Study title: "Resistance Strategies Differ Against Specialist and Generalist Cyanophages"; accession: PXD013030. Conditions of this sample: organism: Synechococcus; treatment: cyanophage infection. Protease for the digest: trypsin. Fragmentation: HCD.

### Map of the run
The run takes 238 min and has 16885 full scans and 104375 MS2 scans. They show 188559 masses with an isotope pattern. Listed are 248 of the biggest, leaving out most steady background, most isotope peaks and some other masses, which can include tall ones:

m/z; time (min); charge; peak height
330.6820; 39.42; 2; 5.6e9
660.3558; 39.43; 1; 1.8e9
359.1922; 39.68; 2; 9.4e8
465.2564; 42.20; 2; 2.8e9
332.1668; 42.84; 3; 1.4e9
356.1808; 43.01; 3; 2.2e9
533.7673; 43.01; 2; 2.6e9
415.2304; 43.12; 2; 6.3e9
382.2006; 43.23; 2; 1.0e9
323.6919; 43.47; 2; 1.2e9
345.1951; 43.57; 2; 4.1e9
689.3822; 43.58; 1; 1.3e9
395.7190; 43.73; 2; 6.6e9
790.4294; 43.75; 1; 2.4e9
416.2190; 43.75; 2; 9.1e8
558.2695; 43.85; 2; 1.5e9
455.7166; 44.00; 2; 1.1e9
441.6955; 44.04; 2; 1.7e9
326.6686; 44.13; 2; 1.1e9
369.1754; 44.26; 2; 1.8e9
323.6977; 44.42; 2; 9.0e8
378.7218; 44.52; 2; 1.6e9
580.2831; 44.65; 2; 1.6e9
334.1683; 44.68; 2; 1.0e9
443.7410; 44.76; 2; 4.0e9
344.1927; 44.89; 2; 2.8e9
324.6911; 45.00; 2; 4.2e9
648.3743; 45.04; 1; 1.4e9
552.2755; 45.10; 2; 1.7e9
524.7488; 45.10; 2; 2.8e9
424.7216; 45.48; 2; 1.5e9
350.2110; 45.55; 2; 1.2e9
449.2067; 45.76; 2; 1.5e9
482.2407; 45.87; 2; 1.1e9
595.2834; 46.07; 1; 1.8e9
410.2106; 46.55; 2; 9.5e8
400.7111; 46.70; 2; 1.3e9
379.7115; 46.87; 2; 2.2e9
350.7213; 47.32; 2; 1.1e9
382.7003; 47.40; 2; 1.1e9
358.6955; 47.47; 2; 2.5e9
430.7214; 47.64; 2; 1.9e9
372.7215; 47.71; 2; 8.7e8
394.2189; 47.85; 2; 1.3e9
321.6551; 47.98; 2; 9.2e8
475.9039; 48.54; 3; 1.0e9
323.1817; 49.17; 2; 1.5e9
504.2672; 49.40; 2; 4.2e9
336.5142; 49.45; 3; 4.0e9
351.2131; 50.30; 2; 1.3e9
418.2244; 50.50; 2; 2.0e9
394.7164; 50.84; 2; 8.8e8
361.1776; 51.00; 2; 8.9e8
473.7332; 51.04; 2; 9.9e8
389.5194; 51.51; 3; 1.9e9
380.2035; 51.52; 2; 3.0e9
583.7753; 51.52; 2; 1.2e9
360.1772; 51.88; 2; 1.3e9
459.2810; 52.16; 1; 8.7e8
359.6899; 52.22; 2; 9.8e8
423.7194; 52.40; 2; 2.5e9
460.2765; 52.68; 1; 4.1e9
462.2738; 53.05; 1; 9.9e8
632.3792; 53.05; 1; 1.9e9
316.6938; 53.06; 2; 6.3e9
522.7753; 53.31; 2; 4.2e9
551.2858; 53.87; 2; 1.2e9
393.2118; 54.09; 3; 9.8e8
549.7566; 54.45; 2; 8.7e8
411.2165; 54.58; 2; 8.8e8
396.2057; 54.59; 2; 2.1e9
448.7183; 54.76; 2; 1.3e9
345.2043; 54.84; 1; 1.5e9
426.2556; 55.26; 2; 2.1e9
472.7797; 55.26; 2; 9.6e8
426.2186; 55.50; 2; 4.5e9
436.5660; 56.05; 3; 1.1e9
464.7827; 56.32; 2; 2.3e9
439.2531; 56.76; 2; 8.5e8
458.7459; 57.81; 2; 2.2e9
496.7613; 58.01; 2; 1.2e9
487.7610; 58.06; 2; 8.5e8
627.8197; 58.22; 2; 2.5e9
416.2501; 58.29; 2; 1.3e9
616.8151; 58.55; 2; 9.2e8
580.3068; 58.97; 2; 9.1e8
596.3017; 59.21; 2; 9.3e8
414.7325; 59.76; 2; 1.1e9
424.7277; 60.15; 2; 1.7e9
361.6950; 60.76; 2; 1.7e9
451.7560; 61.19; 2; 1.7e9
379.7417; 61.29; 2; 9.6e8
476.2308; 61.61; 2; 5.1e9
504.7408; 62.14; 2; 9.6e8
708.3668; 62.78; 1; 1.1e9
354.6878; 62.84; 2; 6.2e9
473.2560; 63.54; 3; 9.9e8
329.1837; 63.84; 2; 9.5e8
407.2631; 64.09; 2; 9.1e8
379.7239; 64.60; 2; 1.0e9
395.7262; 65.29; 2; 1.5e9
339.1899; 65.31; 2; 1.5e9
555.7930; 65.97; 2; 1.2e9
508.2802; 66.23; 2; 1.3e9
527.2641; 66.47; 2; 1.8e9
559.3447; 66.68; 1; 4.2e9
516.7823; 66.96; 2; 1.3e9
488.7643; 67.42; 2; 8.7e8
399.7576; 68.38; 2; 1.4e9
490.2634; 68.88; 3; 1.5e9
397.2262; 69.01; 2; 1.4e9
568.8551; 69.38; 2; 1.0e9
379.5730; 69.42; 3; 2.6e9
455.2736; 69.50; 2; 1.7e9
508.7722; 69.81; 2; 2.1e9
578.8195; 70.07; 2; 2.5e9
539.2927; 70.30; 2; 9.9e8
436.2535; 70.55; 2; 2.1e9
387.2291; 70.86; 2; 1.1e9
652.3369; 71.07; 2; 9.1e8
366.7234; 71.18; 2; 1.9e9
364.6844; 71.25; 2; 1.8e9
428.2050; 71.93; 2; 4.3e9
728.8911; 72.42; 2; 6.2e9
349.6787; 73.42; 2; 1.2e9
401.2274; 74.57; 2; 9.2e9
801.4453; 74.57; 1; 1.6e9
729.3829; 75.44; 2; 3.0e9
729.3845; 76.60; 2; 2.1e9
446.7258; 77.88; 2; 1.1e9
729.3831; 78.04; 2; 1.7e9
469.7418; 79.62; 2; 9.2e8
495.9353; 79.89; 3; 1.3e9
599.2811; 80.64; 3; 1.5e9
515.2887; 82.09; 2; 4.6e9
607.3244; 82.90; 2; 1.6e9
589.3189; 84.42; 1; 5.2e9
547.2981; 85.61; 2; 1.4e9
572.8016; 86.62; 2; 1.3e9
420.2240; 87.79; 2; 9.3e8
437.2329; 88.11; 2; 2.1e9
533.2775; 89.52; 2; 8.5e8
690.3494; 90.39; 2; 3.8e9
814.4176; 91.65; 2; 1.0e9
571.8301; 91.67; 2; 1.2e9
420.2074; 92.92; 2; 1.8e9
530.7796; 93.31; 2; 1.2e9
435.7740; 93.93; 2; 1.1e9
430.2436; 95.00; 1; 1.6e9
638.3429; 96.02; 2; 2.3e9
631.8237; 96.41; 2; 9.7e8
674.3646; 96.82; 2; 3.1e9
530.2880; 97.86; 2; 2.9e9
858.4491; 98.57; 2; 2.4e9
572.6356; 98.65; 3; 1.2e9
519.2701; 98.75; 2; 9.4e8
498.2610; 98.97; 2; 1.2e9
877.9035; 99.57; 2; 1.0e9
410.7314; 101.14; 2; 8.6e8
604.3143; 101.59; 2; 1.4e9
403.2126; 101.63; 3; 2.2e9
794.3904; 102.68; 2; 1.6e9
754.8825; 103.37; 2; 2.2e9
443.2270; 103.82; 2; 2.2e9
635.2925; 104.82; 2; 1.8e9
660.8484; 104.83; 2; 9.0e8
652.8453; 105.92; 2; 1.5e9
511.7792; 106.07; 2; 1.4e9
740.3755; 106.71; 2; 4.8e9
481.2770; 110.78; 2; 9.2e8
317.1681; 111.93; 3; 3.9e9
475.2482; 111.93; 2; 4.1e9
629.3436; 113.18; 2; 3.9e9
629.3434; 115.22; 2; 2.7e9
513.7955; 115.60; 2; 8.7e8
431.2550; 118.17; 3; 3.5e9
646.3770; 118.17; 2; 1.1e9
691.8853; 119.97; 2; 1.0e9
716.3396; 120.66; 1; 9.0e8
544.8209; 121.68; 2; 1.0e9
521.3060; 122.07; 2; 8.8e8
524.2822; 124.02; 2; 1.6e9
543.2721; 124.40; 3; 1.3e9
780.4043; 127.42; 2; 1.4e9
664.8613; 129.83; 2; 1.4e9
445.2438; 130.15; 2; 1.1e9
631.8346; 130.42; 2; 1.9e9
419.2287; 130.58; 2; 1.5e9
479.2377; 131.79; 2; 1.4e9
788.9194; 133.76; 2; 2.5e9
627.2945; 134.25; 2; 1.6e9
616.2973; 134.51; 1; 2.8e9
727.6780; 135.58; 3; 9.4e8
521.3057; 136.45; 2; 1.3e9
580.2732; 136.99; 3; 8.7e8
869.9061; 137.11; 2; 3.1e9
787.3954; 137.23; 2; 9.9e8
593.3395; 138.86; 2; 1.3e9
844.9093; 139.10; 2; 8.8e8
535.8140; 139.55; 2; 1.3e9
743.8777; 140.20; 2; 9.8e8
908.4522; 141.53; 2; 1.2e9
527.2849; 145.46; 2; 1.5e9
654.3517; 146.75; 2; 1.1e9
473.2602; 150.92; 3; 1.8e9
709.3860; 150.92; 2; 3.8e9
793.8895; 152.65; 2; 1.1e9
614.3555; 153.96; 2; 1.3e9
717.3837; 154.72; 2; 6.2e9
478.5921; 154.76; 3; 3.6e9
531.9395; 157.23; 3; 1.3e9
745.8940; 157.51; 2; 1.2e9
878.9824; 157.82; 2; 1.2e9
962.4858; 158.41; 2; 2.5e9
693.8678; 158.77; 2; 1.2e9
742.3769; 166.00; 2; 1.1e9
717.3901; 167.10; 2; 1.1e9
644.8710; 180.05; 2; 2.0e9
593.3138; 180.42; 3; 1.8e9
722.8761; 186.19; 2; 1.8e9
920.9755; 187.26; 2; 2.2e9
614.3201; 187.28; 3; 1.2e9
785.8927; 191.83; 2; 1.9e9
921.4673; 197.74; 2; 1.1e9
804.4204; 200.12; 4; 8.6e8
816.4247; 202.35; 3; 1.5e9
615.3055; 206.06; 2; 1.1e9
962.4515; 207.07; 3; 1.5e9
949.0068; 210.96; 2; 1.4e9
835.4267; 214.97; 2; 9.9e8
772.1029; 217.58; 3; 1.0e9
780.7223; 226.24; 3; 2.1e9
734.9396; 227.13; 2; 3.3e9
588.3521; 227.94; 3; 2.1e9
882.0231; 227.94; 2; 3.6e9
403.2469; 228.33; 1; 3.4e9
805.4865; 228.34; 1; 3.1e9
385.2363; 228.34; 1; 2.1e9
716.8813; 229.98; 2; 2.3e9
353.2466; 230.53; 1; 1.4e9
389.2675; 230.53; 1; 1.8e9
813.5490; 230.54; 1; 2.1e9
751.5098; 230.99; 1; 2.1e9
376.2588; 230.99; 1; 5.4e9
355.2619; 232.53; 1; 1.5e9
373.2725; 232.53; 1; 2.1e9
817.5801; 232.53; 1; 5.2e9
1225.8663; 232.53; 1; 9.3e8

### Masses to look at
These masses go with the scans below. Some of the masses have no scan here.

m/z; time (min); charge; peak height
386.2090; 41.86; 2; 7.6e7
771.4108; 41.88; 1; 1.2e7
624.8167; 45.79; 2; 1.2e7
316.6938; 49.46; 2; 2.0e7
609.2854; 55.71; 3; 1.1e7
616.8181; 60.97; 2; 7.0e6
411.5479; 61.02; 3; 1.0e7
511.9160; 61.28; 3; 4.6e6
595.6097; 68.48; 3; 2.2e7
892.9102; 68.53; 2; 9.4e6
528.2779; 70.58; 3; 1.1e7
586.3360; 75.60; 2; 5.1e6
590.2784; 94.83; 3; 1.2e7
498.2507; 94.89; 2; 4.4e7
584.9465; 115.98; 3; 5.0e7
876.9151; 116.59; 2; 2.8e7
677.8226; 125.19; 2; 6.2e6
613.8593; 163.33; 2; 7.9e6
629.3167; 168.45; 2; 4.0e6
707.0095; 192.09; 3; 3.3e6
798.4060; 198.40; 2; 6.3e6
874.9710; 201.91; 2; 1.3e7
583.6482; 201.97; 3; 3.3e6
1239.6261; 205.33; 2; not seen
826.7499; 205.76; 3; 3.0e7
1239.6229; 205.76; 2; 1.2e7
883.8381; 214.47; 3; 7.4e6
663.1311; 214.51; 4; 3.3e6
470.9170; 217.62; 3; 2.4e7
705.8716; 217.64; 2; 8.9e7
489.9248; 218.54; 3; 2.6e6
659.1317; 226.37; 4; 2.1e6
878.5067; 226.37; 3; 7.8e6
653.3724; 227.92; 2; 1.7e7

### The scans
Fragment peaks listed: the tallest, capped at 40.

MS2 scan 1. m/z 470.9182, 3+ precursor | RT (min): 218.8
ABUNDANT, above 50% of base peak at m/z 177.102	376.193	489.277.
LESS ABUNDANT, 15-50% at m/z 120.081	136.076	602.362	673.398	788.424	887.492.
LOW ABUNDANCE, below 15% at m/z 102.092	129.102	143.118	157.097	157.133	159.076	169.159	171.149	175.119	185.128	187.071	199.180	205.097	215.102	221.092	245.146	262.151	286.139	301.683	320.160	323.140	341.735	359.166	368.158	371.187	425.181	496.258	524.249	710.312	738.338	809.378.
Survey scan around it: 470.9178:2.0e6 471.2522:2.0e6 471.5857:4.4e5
What it could be:
  GFYGVVDALINSR (99%)
Assigned peaks: immonium F 120.081; internal GV-CO 129.102; immonium Y 136.076; internal GV 157.097; internal AL-CO 157.133; internal DA-CO 159.076; y1+ 175.119; a2+ 177.102; internal AL 185.128; internal DA 187.071; b2+ 205.097; internal VD 215.102; internal YG 221.092; y2+ 262.151; internal VDA 286.139; y5++ 301.683; internal YGV 320.160; y3-NH3+ 359.166; b3+ 368.158; y3+ 376.193; b4+ 425.181; y4+ 489.277; a5+ 496.258; b5+ 524.249; y5+ 602.362; y6+ 673.398; b7+ 738.338; y7+ 788.424; b8+ 809.378; y8+ 887.492

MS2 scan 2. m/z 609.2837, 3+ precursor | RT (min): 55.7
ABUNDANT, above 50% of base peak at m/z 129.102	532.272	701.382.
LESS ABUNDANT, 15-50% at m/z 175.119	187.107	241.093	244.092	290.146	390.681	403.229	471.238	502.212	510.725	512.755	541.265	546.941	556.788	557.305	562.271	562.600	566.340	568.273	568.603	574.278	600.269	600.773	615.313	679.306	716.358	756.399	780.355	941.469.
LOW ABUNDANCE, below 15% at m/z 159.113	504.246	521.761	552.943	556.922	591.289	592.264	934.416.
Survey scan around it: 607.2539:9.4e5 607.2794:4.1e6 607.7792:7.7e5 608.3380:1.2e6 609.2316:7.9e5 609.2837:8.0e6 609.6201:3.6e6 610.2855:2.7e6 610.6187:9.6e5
What it could be: unassigned

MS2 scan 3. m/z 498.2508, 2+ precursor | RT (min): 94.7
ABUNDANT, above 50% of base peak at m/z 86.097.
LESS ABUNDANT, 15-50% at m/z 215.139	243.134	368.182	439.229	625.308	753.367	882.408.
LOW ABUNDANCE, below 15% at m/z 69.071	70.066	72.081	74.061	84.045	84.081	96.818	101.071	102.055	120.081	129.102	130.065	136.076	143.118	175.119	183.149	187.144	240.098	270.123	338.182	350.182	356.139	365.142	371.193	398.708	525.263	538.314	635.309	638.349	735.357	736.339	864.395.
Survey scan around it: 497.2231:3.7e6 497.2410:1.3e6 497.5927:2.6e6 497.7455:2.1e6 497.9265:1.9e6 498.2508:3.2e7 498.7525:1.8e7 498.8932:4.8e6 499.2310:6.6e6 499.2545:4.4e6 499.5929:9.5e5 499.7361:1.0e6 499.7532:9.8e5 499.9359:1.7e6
What it could be:
  IEQWTYR (99%)
Assigned peaks: immonium T 74.061; immonium E-H2O 84.045; immonium L/I 86.097; immonium Q 101.071; immonium E 102.055; immonium Y 136.076; y1+ 175.119; a2+ 215.139; b2+ 243.134; y2+ 338.182; y5-H2O++ 368.182; b3+ 371.193; y3+ 439.229; y4+ 625.308; y5-H2O+ 735.357; y5-NH3+ 736.339; y5+ 753.367; y6-H2O+ 864.395; y6+ 882.408

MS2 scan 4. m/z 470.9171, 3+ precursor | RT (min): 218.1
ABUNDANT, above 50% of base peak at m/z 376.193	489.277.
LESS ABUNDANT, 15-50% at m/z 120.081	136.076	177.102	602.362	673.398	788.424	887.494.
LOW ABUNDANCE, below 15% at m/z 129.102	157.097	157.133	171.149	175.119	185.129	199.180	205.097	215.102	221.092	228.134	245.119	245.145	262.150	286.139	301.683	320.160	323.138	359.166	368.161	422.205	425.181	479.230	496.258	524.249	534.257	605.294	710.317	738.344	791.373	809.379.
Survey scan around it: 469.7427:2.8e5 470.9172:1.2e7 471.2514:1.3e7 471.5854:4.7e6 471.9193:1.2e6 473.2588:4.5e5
The same precursor as scan 1. Recurring here: that scan's y2+, y3+, y4+, y5+, y5++, y6+, y7+ and y8+.
What it could be:
  GFYGVVDALINSR (99%)
Assigned peaks: immonium F 120.081; internal GV-CO 129.102; immonium Y 136.076; internal GV 157.097; internal AL-CO 157.133; y1+ 175.119; a2+ 177.102; internal AL 185.129; b2+ 205.097; internal VD 215.102; internal YG 221.092; internal IN 228.134; y4++ 245.145; y2+ 262.150; internal VDA 286.139; y5++ 301.683; internal YGV 320.160; y3-NH3+ 359.166; b3+ 368.161; y3+ 376.193; b4+ 425.181; y4+ 489.277; a5+ 496.258; b5+ 524.249; y5+ 602.362; y6+ 673.398; b7+ 738.344; y7+ 788.424; b8-H2O+ 791.373; b8+ 809.379; y8+ 887.494

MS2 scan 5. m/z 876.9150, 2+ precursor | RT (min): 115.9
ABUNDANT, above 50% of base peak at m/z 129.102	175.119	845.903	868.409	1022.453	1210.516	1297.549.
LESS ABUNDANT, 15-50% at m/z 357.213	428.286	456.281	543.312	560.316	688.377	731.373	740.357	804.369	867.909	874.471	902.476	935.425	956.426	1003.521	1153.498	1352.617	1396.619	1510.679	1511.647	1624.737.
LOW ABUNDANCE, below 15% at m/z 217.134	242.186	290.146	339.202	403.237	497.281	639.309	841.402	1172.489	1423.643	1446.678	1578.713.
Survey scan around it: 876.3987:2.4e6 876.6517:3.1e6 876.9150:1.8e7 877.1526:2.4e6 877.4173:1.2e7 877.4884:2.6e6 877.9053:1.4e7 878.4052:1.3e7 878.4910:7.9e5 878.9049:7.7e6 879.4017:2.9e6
What it could be:
  KLDVSGMSGNTMEIDR (99%)
Assigned peaks: y1+ 175.119; b2+ 242.186; y2+ 290.146; b3-H2O+ 339.202; b3+ 357.213; a4+ 428.286; b4+ 456.281; b5+ 543.312; b7+ 731.373; precursor-H2O++ 867.909; precursor-NH3++ 868.409; y8+ 935.425; y9+ 1022.453; y10+ 1153.498; y11+ 1210.516; y12+ 1297.549; y13+ 1396.619; y14+ 1511.647; b15+ 1578.713; y15+ 1624.737
Further peaks fit a co-eluting peptide: FPSASDM[Oxidation]ESVQGSIQR [z=2] - y5+ 560.316; y6+ 688.377; y8+ 874.471; y9+ 1003.521; y12+ 1352.617; y13+ 1423.643; y14+ 1510.679

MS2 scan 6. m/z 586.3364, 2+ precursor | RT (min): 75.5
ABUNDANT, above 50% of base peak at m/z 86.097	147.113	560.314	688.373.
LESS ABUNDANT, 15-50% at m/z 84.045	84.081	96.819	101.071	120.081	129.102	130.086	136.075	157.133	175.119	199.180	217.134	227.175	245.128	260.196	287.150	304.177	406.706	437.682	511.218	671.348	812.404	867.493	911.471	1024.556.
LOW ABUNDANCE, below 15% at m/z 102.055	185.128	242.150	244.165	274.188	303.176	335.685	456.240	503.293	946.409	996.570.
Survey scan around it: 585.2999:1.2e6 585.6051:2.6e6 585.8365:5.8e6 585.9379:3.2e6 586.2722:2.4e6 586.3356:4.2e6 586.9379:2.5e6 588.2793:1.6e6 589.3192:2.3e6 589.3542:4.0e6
What it could be: unknown

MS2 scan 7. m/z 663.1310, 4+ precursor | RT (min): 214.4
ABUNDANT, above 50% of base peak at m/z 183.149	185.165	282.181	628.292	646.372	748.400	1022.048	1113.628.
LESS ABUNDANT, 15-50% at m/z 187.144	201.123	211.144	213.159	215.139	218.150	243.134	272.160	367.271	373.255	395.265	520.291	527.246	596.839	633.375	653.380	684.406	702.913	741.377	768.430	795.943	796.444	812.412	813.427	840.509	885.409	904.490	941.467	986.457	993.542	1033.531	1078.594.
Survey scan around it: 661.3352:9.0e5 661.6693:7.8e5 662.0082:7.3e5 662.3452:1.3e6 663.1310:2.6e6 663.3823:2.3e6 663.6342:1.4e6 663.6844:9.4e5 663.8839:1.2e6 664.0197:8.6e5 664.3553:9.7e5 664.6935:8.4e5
What it could be:
  IVPALIGASSLRPEVIEGVDLM[Oxidation]VVR (90%)
Assigned peaks: a2+ 185.165; b2+ 213.159; internal PAL 282.181; y3+ 373.255; internal PALI 395.265; y4+ 520.291; y5+ 633.375; y6-CH4SO+ 684.406; b14++ 702.913; y6+ 748.400; y8+ 904.490; y18++ 993.542; y19++ 1022.048; y9+ 1033.531; y20++ 1078.594

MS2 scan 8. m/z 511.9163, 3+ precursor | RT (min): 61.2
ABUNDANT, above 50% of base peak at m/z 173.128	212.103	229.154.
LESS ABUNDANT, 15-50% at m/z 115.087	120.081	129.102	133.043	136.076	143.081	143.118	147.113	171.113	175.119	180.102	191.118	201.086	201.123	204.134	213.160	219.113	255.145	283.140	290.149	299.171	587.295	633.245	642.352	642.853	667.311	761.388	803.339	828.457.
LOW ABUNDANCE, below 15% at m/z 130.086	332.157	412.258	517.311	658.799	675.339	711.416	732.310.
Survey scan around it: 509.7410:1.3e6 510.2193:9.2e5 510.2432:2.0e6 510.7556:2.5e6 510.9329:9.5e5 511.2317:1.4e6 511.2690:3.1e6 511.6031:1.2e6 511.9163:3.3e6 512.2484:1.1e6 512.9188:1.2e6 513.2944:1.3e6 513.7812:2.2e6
What it could be:
  SLC[Carbamidomethyl]SGNSPDVVDRK (90%)
Assigned peaks: y1-H2O+ 129.102; y1-NH3+ 130.086; immonium C(cam) 133.043; y1+ 147.113; a2+ 173.128; b2+ 201.123; y4+ 517.311; y11++ 587.295; y12-NH3++ 658.799; y12++ 667.311; b8+ 803.339; y7+ 828.457

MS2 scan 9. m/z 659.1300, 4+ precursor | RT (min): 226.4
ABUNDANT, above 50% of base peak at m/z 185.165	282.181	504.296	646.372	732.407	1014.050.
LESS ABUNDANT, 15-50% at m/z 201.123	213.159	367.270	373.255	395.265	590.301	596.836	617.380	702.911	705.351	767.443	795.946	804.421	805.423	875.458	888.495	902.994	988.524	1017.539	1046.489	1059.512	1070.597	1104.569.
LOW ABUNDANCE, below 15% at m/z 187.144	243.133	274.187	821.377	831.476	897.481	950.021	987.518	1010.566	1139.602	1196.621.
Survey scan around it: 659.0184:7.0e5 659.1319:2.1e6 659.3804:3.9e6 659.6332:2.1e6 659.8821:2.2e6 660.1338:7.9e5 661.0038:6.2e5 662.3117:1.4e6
Compared with scan 7, the neutral mass is about 16.00 Da lighter. The peaks in common include scan 7's b2+, b14++ and y3+. Moved by the same mass: that scan's y4+ to 504.296, y5+ to 617.380, y6+ to 732.407, y8+ to 888.495, y9+ to 1017.539.
What it could be:
  IVPALIGASSLRPEVIEGVDLMVVR (99%)
Assigned peaks: a2+ 185.165; internal SL 201.123; b2+ 213.159; internal IE 243.133; y2+ 274.187; internal PAL 282.181; y3+ 373.255; internal PALI 395.265; y4+ 504.296; y5+ 617.380; b14++ 702.911; y6+ 732.407; y7+ 831.476; y8+ 888.495; y17++ 950.021; y19++ 1014.050; y9+ 1017.539; y20++ 1070.597

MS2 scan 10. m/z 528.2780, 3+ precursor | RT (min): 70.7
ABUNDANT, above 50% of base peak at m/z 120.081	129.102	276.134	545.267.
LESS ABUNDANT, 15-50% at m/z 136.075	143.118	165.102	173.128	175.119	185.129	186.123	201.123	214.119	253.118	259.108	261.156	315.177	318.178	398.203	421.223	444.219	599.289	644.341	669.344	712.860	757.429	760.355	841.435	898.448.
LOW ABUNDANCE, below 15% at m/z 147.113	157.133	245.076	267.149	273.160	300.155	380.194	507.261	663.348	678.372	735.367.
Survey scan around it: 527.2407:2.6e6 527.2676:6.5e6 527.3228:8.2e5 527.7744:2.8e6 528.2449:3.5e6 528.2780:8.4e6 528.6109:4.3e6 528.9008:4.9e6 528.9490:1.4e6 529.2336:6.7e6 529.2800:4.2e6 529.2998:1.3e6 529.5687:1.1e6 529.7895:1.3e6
What it could be: unassigned

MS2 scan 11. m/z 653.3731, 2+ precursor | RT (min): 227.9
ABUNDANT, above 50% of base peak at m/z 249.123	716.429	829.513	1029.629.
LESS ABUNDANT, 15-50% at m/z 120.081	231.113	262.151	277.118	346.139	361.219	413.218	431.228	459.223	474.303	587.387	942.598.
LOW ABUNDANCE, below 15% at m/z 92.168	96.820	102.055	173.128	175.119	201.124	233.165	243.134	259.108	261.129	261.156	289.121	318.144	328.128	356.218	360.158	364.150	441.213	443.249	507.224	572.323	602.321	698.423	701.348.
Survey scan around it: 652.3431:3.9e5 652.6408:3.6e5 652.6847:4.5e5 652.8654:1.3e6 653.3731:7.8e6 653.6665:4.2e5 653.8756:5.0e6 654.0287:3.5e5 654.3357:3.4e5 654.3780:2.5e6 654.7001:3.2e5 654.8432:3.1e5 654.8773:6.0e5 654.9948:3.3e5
What it could be:
  EFSLLELLVSR (99%)
Assigned peaks: a1+ 102.055; immonium F 120.081; internal SL-CO 173.128; y1+ 175.119; internal SL 201.124; internal LE 243.134; a2+ 249.123; b2-H2O+ 259.108; y2+ 262.151; b2+ 277.118; b3-H2O+ 346.139; internal LLE 356.218; y3+ 361.219; b3+ 364.150; internal SLLE 443.249; b4-H2O+ 459.223; y4+ 474.303; y5+ 587.387; y6-H2O+ 698.423; b6-H2O+ 701.348; y6+ 716.429; y7+ 829.513; y8+ 942.598; y9+ 1029.629

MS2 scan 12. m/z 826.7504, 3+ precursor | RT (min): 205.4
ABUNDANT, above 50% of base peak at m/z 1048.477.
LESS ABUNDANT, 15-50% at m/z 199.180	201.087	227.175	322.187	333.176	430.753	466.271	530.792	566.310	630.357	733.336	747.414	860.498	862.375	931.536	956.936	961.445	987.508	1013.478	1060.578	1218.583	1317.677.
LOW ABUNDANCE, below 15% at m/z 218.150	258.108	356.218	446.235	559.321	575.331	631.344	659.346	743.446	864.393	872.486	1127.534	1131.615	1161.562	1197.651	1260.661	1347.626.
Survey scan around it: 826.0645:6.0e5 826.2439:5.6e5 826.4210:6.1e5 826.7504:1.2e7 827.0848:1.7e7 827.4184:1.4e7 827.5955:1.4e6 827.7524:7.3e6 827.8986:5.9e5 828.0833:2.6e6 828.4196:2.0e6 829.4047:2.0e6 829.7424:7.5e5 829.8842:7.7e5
What it could be:
  RSFALTALAEAEGISVEDDAVDAK (99%)
Assigned peaks: internal AE 201.087; y2+ 218.150; internal AEG 258.108; y3+ 333.176; b8++ 430.753; b9++ 466.271; b10++ 530.792; b11++ 566.310; b5+ 575.331; b13++ 659.346; y7+ 733.336; b7+ 747.414; b8+ 860.498; y8+ 862.375; b9+ 931.536; y9+ 961.445; y10+ 1048.477; b10+ 1060.578; b11+ 1131.615; y11+ 1161.562; y12+ 1218.583; b12+ 1260.661; b13+ 1317.677; y13+ 1347.626

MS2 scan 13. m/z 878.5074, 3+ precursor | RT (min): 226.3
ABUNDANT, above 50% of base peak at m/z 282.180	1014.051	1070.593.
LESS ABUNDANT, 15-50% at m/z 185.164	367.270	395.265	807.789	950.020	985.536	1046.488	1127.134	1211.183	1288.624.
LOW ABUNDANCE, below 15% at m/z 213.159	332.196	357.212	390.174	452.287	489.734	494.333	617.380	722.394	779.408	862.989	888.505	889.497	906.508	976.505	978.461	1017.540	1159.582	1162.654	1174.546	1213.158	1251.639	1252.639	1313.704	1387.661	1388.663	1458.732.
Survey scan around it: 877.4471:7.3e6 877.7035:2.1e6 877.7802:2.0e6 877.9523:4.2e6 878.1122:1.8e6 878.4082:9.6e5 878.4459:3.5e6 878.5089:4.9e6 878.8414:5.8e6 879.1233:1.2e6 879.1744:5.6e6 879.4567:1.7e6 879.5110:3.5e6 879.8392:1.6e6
The same neutral mass as scan 9, at another charge and at about the same time. Shared peaks include scan 9's b2+, y5+, y8+, y9+, y17++, y19++ and y20++.
What it could be:
  IVPALIGASSLRPEVIEGVDLMVVR (99%)
Assigned peaks: a2+ 185.164; b2+ 213.159; internal PAL 282.180; internal PALI 395.265; internal PALIG 452.287; b5+ 494.333; y5+ 617.380; y23+++ 807.789; y15++ 862.989; y8+ 888.505; y16++ 906.508; y17++ 950.020; y18++ 985.536; y19++ 1014.051; y9+ 1017.540; y20++ 1070.593; y21++ 1127.134; y22++ 1162.654; y23++ 1211.183

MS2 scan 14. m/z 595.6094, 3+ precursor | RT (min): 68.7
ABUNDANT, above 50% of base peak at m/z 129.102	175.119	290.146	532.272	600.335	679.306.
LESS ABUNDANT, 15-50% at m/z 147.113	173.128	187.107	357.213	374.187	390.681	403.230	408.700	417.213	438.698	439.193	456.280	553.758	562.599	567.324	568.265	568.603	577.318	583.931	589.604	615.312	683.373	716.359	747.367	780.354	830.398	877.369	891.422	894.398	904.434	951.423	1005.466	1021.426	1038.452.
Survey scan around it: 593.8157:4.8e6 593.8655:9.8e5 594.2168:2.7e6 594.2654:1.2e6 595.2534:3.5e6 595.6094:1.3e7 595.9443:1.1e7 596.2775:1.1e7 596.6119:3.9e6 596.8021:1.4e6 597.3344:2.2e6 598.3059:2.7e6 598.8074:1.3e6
Against scan 5, the neutral mass is about 31.99 Da heavier. The peaks in common include that scan's b3+, b4+, y1+ and y2+.
What it could be:
  KLDVSGM[Oxidation]SGNTM[Oxidation]EIDR (99%)
Assigned peaks: y1+ 175.119; internal VS 187.107; y2+ 290.146; b3+ 357.213; b7++ 374.187; y6++ 390.681; y3+ 403.230; b8-H2O++ 408.700; y7-H2O++ 438.698; y7-NH3++ 439.193; b4+ 456.280; y4+ 532.272; b11++ 553.758; precursor-H2O+++ 589.604; b6+ 600.335; y5-CH4SO+ 615.312; y5+ 679.306; b7-CH4SO+ 683.373; y6-CH4SO+ 716.359; b7+ 747.367; y6+ 780.354; y7-CH4SO+ 830.398; y7-NH3+ 877.369; b9+ 891.422; y7+ 894.398; y8+ 951.423; b10+ 1005.466; y9-NH3+ 1021.426; y9+ 1038.452

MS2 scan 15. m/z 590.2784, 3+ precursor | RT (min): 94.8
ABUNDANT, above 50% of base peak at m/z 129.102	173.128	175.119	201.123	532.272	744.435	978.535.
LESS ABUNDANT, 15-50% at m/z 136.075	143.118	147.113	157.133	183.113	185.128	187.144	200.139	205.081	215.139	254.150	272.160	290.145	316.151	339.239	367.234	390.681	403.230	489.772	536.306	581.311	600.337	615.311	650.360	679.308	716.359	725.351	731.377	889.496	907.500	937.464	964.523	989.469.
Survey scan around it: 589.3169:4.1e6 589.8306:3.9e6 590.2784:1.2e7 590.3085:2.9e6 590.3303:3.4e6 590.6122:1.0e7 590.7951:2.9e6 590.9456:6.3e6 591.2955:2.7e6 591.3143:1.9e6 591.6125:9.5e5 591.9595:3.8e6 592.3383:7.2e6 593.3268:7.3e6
Relative to scan 14, this peptide measures about 15.99 Da lighter. Recurring here: scan 14's b6+, y1+, y2+, y3+, y4+, y5+ and y6++. Moved by the same mass: that scan's b7+ to 731.377, b10+ to 989.469.
What it could be:
  KLDVSGMSGNTM[Oxidation]EIDR (99%)
Assigned peaks: y1+ 175.119; b5++ 272.160; y2+ 290.145; y6++ 390.681; y3+ 403.230; y4+ 532.272; b6+ 600.337; y5-CH4SO+ 615.311; y5+ 679.308; y6-CH4SO+ 716.359; b7+ 731.377; b10+ 989.469

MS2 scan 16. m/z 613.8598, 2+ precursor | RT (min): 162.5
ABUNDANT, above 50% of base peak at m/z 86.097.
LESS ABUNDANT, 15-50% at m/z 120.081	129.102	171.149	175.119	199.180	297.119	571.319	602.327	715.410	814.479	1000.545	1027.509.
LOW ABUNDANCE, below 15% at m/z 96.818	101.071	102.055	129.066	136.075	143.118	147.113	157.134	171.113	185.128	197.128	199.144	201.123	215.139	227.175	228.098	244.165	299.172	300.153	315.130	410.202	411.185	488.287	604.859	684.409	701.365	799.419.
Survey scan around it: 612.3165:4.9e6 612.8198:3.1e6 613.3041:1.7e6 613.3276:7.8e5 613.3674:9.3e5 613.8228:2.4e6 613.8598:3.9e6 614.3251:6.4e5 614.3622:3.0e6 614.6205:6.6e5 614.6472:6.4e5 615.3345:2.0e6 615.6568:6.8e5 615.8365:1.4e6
What it could be:
  LLGEVINPFPK (99%)
Assigned peaks: immonium L/I 86.097; immonium E 102.055; immonium F 120.081; y1-H2O+ 129.102; internal LG-CO 143.118; y1+ 147.113; internal LG 171.113; a2+ 199.180; b2+ 227.175; y2+ 244.165; internal LGE 300.153; y4+ 488.287; y5+ 602.327; precursor-H2O++ 604.859; y6+ 715.410; y7+ 814.479; y9+ 1000.545

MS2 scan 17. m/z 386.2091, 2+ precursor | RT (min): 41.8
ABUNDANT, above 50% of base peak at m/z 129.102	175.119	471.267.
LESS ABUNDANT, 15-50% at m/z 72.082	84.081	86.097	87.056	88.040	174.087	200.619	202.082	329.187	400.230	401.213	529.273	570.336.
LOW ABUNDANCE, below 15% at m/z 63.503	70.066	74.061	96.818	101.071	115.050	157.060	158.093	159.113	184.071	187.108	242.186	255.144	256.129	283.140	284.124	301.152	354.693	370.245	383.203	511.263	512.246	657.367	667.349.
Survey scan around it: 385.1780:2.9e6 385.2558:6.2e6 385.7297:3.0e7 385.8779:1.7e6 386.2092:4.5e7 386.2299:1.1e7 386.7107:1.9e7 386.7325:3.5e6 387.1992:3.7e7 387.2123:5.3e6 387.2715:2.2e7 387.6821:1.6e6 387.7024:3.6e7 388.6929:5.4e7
What it could be:
  NSVAPQR (99%)
Assigned peaks: immonium P 70.066; immonium V 72.082; a1+ 87.056; immonium Q 101.071; y1-NH3+ 158.093; internal SV-CO 159.113; a2+ 174.087; y1+ 175.119; b2-H2O+ 184.071; internal SV 187.108; b2+ 202.082; b3-H2O+ 283.140; b3-NH3+ 284.124; b3+ 301.152; y6++ 329.187; y3-NH3+ 383.203; y3+ 400.230; y4+ 471.267; y5+ 570.336; y6+ 657.367

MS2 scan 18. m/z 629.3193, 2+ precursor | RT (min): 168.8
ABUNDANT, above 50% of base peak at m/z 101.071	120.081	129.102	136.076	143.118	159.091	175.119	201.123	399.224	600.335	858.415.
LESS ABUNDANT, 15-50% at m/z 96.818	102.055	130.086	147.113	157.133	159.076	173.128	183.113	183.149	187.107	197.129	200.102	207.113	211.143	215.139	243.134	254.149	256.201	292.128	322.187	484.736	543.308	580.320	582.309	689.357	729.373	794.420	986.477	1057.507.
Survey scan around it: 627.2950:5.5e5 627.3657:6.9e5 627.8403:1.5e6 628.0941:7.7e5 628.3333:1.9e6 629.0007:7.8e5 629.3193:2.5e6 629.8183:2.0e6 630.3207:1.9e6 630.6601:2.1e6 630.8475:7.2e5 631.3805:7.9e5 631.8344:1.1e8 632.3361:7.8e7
What it could be:
  LSAQEFM[Oxidation]IFR (99%)
Assigned peaks: immonium Q 101.071; immonium E 102.055; immonium F 120.081; a2+ 173.128; y1+ 175.119; b2-H2O+ 183.113; b2+ 201.123; b3-H2O+ 254.149; y2+ 322.187; y7-H2O++ 484.736; y4+ 582.309; y5+ 729.373; y6-CH4SO+ 794.420; y6+ 858.415; y7+ 986.477; y8+ 1057.507

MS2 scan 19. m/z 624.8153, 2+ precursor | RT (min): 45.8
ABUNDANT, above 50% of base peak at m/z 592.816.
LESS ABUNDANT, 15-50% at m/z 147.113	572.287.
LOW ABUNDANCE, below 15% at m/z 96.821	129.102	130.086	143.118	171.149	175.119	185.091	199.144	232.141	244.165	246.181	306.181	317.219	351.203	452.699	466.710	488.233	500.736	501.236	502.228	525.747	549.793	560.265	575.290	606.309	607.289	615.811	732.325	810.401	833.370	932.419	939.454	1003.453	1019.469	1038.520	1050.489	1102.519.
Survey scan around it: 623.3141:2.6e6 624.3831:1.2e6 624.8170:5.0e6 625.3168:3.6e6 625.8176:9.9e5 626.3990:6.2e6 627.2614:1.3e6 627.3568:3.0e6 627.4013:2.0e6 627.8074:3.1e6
What it could be:
  VVGDREM[Oxidation]EAVK (99%)
Assigned peaks: y1-H2O+ 129.102; y1-NH3+ 130.086; y1+ 147.113; a2+ 171.149; b2+ 199.144; y2+ 246.181; y3+ 317.219; b8++ 466.710; y8-H2O++ 488.233; b9++ 502.228; y9++ 525.747; precursor-CH4SO++ 592.816; precursor-H2O++ 615.811; b8+ 932.419; b9-CH4SO+ 939.454; b9+ 1003.453; b10-CH4SO+ 1038.520; y9+ 1050.489; b10+ 1102.519

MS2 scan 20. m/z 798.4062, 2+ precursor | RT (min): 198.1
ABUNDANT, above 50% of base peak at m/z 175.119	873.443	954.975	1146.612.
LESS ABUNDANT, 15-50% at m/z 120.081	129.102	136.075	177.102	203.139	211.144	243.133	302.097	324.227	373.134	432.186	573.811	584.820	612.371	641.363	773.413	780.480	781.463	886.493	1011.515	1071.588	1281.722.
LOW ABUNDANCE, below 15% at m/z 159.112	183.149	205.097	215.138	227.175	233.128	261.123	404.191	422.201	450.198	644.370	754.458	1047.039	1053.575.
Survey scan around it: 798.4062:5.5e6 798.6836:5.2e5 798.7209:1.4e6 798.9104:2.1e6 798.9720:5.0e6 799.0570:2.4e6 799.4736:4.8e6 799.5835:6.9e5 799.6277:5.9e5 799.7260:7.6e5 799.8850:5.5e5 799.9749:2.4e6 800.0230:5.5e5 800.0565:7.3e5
What it could be:
  GFSGTPYLELLQDR (90%)
Assigned peaks: immonium F 120.081; immonium Y 136.075; y1+ 175.119; a2+ 177.102; b2+ 205.097; a5+ 422.201; b5-H2O+ 432.186; b5+ 450.198; y9++ 573.811; y5+ 644.370; y6+ 773.413; y7+ 886.493; y9+ 1146.612

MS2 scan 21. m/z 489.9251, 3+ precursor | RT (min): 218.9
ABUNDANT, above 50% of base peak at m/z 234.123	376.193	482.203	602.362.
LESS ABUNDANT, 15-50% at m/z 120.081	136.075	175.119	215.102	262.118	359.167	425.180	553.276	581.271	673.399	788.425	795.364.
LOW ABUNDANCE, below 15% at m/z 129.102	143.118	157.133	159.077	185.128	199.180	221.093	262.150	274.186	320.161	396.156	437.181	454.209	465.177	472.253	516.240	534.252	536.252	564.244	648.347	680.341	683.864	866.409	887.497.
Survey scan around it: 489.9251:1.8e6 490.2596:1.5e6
Against scan 1, the neutral mass is about 57.02 Da heavier. Recurring here: scan 1's y1+, y2+, y3+, y5+, y6+, y7+ and y8+. Moved by the same mass: scan 1's b2+ to 262.118, b3+ to 425.180, b4+ to 482.203, b5+ to 581.271, b7+ to 795.364.
What it could be:
  [Carbamidomethyl]-GFYGVVDALINSR (75%)
  something else (25%)
Assigned peaks: immonium F 120.081; immonium Y 136.075; internal AL-CO 157.133; y1+ 175.119; internal AL 185.128; internal VD 215.102; internal YG 221.093; a2+ 234.123; b2+ 262.118; y2+ 262.150; internal YGV 320.161; y3-NH3+ 359.167; y3+ 376.193; b3+ 425.180; a4+ 454.209; y4-NH3+ 472.253; b4+ 482.203; a5+ 553.276; b5+ 581.271; y5+ 602.362; y6+ 673.399; b6+ 680.341; y7+ 788.425; b7+ 795.364; b8+ 866.409; y8+ 887.497

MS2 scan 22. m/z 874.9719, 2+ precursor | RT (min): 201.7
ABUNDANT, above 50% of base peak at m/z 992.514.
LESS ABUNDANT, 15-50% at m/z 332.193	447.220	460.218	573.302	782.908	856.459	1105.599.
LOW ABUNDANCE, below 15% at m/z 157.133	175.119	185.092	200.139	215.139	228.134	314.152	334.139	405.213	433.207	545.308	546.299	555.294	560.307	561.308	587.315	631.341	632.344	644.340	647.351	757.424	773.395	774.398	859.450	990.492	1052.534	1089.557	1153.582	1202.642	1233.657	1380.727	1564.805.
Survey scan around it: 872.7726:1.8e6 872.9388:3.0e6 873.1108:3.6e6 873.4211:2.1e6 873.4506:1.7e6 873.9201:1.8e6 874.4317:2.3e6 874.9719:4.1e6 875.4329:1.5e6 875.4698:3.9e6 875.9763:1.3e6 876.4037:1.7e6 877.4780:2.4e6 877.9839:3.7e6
What it could be:
  ALPSFQLPTFSSGQLR (99%)
Assigned peaks: a2+ 157.133; y1+ 175.119; internal PS 185.092; internal PTFS 433.207; internal PSFQ 460.218; internal PSFQL 573.302; b6+ 644.340; y6+ 647.351; b7+ 757.424; y14-NH3++ 774.398; y14++ 782.908; y9+ 992.514; y10+ 1105.599; y11+ 1233.657; y12+ 1380.727; y14+ 1564.805

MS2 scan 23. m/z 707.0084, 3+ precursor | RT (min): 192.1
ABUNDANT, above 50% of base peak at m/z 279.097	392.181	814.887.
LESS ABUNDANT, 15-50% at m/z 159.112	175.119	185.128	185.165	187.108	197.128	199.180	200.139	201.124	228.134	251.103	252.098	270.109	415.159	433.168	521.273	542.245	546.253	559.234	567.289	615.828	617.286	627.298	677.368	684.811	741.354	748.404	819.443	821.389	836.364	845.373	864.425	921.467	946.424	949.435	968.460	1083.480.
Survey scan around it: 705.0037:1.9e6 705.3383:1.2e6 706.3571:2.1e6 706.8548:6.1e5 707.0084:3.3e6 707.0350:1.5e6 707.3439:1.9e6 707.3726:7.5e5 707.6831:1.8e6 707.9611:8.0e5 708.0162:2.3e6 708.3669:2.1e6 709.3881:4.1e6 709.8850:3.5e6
What it could be:
  YDLVFIDGLHTYDQTYR (99%)
Assigned peaks: y1+ 175.119; a2+ 251.103; b2+ 279.097; b3+ 392.181; y8++ 542.245; y4+ 567.289; y10++ 627.298; y11++ 684.811; y12++ 741.354; y13++ 814.887; y6+ 845.373; y14++ 864.425; y7+ 946.424; y8+ 1083.480

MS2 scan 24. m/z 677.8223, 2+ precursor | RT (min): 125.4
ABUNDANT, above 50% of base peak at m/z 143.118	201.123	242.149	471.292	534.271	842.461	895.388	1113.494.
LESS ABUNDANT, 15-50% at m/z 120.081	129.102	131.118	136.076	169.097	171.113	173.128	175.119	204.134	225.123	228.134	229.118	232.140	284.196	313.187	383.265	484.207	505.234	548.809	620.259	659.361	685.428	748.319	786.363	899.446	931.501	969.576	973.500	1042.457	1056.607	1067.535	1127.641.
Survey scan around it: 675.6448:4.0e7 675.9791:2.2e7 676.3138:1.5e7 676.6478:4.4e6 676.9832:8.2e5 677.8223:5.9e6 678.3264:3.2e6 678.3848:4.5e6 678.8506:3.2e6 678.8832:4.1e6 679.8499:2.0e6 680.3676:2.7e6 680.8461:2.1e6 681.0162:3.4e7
What it could be:
  LQAFFQDASDGR (99%)
Assigned peaks: immonium F 120.081; y1+ 175.119; b2-NH3+ 225.123; y2+ 232.140; b2+ 242.149; b3+ 313.187; y5+ 505.234; y6+ 620.259; y7+ 748.319; y8+ 895.388; y9+ 1042.457; y10+ 1113.494
Further peaks fit a co-eluting peptide: AVIVMPATTPEVK [z=2] - b2+ 171.113; b3+ 284.196; b4+ 383.265; y8+ 842.461; y9+ 973.500

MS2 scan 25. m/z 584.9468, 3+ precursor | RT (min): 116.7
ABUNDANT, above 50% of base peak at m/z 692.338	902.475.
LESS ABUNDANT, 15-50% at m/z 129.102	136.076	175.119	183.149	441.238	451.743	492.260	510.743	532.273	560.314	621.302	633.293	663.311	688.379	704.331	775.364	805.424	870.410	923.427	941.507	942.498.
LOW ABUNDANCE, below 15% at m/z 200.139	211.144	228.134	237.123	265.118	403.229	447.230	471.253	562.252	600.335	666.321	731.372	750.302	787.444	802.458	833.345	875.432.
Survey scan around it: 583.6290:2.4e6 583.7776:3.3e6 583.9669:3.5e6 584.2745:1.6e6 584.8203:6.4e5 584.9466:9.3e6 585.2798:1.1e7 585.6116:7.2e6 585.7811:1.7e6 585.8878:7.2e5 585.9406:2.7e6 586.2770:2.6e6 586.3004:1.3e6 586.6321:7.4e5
Compared with scan 15, this peptide measures about 15.99 Da lighter. The peaks in common include scan 15's b6+, b7+, y1+, y3+ and y4+. Moved by the same mass: scan 15's y5+ to 663.311.
What it could be:
  KLDVSGMSGNTMEIDR (90%)
Assigned peaks: y1+ 175.119; y3+ 403.229; y4+ 532.273; b6+ 600.335; y5+ 663.311; b7+ 731.372; b9+ 875.432
Further peaks fit a co-eluting peptide: YTQDNQTPIAEMSVR [z=3] - b2+ 265.118; y4+ 492.260; y5+ 621.302; y6+ 692.338; b6+ 750.302; y7+ 805.424; y8+ 902.475

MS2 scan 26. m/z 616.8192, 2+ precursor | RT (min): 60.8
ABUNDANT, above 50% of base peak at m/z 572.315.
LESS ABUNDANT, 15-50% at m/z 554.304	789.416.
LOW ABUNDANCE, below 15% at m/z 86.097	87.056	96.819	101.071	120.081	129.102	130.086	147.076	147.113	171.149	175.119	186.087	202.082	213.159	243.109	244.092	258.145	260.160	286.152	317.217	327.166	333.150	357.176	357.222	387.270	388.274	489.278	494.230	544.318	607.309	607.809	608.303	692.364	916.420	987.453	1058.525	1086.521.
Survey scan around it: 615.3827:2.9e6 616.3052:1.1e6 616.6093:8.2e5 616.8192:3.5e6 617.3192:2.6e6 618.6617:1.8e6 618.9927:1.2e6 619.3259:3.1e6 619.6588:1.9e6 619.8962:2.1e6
Relative to scan 19, the neutral mass is about 15.99 Da lighter. Shared peaks include scan 19's y1+ and y3+. Moved by the same mass, divided by the ion's charge: that scan's b8+ to 916.420, b9+ to 987.453, b9++ to 494.230, b10+ to 1086.521.
What it could be:
  VVGDREMEAVK (90%)
Assigned peaks: y1-H2O+ 129.102; y1-NH3+ 130.086; y1+ 147.113; a2+ 171.149; y3+ 317.217; b9++ 494.230; precursor-H2O++ 607.809; precursor-NH3++ 608.303; b8+ 916.420; b9+ 987.453; a10+ 1058.525; b10+ 1086.521

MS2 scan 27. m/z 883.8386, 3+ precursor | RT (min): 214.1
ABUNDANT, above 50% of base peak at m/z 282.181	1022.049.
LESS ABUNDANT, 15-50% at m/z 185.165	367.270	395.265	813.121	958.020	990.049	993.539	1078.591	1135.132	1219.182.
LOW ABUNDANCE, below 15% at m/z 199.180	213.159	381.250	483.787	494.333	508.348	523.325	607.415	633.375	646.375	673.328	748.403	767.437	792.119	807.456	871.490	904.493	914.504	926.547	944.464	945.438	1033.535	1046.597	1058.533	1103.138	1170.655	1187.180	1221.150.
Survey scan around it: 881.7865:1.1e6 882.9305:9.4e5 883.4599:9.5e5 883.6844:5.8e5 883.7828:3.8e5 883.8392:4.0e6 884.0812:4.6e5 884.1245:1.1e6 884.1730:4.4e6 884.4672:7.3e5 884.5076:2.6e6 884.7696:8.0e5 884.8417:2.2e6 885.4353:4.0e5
The same neutral mass as scan 7, at another charge and at about the same time. The peaks in common include scan 7's b2+, y5+, y6+, y8+, y9+, y18++, y19++ and y20++.
What it could be:
  IVPALIGASSLRPEVIEGVDLM[Oxidation]VVR (99%)
Assigned peaks: a2+ 185.165; b2+ 213.159; internal PAL 282.181; b4+ 381.250; internal PALI 395.265; b5+ 494.333; internal PALIGA 523.325; b6+ 607.415; y5+ 633.375; y6+ 748.403; y23+++ 813.121; y8+ 904.493; y16++ 914.504; y17++ 958.020; y19-CH4SO++ 990.049; y18++ 993.539; y19++ 1022.049; y9+ 1033.535; y20-CH4SO++ 1046.597; y20++ 1078.591; y21-CH4SO++ 1103.138; y21++ 1135.132; y22++ 1170.655; y23-CH4SO++ 1187.180; y23++ 1219.182

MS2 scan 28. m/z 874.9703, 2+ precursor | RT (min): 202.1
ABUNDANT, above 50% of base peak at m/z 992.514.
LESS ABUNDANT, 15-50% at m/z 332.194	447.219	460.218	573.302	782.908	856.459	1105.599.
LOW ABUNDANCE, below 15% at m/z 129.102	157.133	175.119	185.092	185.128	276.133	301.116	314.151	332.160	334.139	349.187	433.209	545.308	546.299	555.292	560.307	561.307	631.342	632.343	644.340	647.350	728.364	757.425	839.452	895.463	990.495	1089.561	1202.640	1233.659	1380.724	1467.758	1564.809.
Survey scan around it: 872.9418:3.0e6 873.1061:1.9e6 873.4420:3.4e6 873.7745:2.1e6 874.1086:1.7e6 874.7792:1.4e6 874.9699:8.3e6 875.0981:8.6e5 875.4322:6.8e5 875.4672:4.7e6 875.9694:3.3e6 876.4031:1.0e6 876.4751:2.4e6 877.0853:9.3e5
The same precursor as scan 22 and at about the same time. The peaks in common include that scan's y1+, y6+, y9+, y10+, y11+, y12+, y14+ and y14++.
What it could be:
  ALPSFQLPTFSSGQLR (99%)
Assigned peaks: a2+ 157.133; y1+ 175.119; internal PS 185.092; b2+ 185.128; internal FQ 276.133; internal PSF-H2O 314.151; internal PSF 332.160; internal PTFS 433.209; internal PSFQ 460.218; internal PSFQL 573.302; b6+ 644.340; y6+ 647.350; b7+ 757.425; y14++ 782.908; y15++ 839.452; y8+ 895.463; y9+ 992.514; y10+ 1105.599; y11+ 1233.659; y12+ 1380.724; y13+ 1467.758; y14+ 1564.809

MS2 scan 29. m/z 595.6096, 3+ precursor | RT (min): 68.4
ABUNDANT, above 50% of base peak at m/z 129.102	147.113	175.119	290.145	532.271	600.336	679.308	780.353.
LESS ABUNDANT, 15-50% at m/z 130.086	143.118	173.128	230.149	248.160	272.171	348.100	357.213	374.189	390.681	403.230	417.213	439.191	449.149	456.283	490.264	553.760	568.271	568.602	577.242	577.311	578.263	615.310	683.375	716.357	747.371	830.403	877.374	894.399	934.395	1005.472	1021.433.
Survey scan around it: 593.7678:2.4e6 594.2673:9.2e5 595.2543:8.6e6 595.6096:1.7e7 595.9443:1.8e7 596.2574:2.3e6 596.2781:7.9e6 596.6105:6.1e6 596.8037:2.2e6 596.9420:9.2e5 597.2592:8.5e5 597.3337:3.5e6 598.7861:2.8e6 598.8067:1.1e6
The same precursor as scan 14 and at about the same time. Recurring here: scan 14's y1+, y2+, y3+, y4+, y5+, y6+, y6++ and y7+.
What it could be:
  KLDVSGM[Oxidation]SGNTM[Oxidation]EIDR (99%)
Assigned peaks: y1+ 175.119; y2+ 290.145; b3+ 357.213; b7++ 374.189; y6++ 390.681; y3+ 403.230; y7-NH3++ 439.191; b4+ 456.283; y4+ 532.271; b11++ 553.760; b6+ 600.336; y5-CH4SO+ 615.310; y5+ 679.308; b7-CH4SO+ 683.375; y6-CH4SO+ 716.357; b7+ 747.371; y6+ 780.353; y7-CH4SO+ 830.403; y7-NH3+ 877.374; y7+ 894.399; y8-NH3+ 934.395; b10+ 1005.472; y9-NH3+ 1021.433

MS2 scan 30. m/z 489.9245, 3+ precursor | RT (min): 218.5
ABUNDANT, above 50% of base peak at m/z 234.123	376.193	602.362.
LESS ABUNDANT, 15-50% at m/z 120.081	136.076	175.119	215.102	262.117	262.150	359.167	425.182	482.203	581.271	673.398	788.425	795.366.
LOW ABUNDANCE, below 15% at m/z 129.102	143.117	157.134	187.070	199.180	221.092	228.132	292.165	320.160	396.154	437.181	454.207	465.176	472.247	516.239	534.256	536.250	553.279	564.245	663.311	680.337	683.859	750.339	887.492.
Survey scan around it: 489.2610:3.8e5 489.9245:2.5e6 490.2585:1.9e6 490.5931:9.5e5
Compared with scan 1, the neutral mass is about 57.02 Da heavier. Recurring here: that scan's y1+, y2+, y3+, y5+, y6+, y7+ and y8+. Moved by the same mass: scan 1's b2+ to 262.117, b3+ to 425.182, b4+ to 482.203, b5+ to 581.271, b7+ to 795.366.
What it could be:
  [Carbamidomethyl]-GFYGVVDALINSR (70%)
  something else (30%)
Assigned peaks: immonium F 120.081; immonium Y 136.076; y1+ 175.119; internal DA 187.070; internal VD 215.102; internal YG 221.092; internal IN 228.132; a2+ 234.123; b2+ 262.117; y2+ 262.150; internal YGV 320.160; y3-NH3+ 359.167; y3+ 376.193; b3+ 425.182; a4+ 454.207; y4-NH3+ 472.247; b4+ 482.203; a5+ 553.279; b5+ 581.271; y5+ 602.362; y6+ 673.398; b6+ 680.337; y7+ 788.425; b7+ 795.366; y8+ 887.492

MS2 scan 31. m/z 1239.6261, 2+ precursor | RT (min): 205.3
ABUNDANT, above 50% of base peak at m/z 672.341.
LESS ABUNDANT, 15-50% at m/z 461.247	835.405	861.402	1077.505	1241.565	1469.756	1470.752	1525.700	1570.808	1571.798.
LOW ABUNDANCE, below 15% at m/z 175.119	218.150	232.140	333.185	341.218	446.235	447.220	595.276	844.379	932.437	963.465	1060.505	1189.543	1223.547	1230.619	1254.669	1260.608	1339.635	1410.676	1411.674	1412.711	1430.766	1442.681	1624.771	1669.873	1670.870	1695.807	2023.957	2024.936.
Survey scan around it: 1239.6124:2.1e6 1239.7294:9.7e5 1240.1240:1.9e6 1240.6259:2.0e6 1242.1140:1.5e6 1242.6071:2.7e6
What it could be:
  RSFALTALAEAEGISVEDDAVDAK (60%)
  something else (40%)
Assigned peaks: y2+ 218.150; y8-H2O+ 844.379; precursor-H2O++ 1230.619; b14+ 1430.766

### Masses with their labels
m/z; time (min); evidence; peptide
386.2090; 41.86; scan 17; NSVAPQR
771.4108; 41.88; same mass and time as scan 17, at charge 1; NSVAPQR
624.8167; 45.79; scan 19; VVGDREM[Oxidation]EAVK
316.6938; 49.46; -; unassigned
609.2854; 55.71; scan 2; unassigned
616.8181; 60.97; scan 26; VVGDREMEAVK
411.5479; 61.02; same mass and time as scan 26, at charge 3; VVGDREMEAVK
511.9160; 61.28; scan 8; SLC[Carbamidomethyl]SGNSPDVVDRK
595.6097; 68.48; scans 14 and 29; KLDVSGM[Oxidation]SGNTM[Oxidation]EIDR
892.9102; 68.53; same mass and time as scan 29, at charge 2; KLDVSGM[Oxidation]SGNTM[Oxidation]EIDR
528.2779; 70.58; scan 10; unassigned
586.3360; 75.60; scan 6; unassigned
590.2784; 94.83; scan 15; KLDVSGMSGNTM[Oxidation]EIDR
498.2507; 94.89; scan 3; IEQWTYR
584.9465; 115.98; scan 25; KLDVSGMSGNTMEIDR
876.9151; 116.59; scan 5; KLDVSGMSGNTMEIDR
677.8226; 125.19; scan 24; LQAFFQDASDGR
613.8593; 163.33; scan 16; LLGEVINPFPK
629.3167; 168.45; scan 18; LSAQEFM[Oxidation]IFR
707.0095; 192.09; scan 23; YDLVFIDGLHTYDQTYR
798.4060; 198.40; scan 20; GFSGTPYLELLQDR
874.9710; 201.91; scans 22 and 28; ALPSFQLPTFSSGQLR
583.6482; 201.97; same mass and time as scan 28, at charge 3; ALPSFQLPTFSSGQLR
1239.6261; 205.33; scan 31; RSFALTALAEAEGISVEDDAVDAK (uncertain)
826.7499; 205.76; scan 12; RSFALTALAEAEGISVEDDAVDAK
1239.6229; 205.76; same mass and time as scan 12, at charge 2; RSFALTALAEAEGISVEDDAVDAK
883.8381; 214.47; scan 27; IVPALIGASSLRPEVIEGVDLM[Oxidation]VVR
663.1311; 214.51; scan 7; IVPALIGASSLRPEVIEGVDLM[Oxidation]VVR
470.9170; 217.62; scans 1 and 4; GFYGVVDALINSR
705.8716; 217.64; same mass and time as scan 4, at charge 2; GFYGVVDALINSR
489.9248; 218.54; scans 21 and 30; [Carbamidomethyl]-GFYGVVDALINSR (uncertain)
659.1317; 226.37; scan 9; IVPALIGASSLRPEVIEGVDLMVVR
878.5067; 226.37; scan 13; IVPALIGASSLRPEVIEGVDLMVVR
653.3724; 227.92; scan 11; EFSLLELLVSR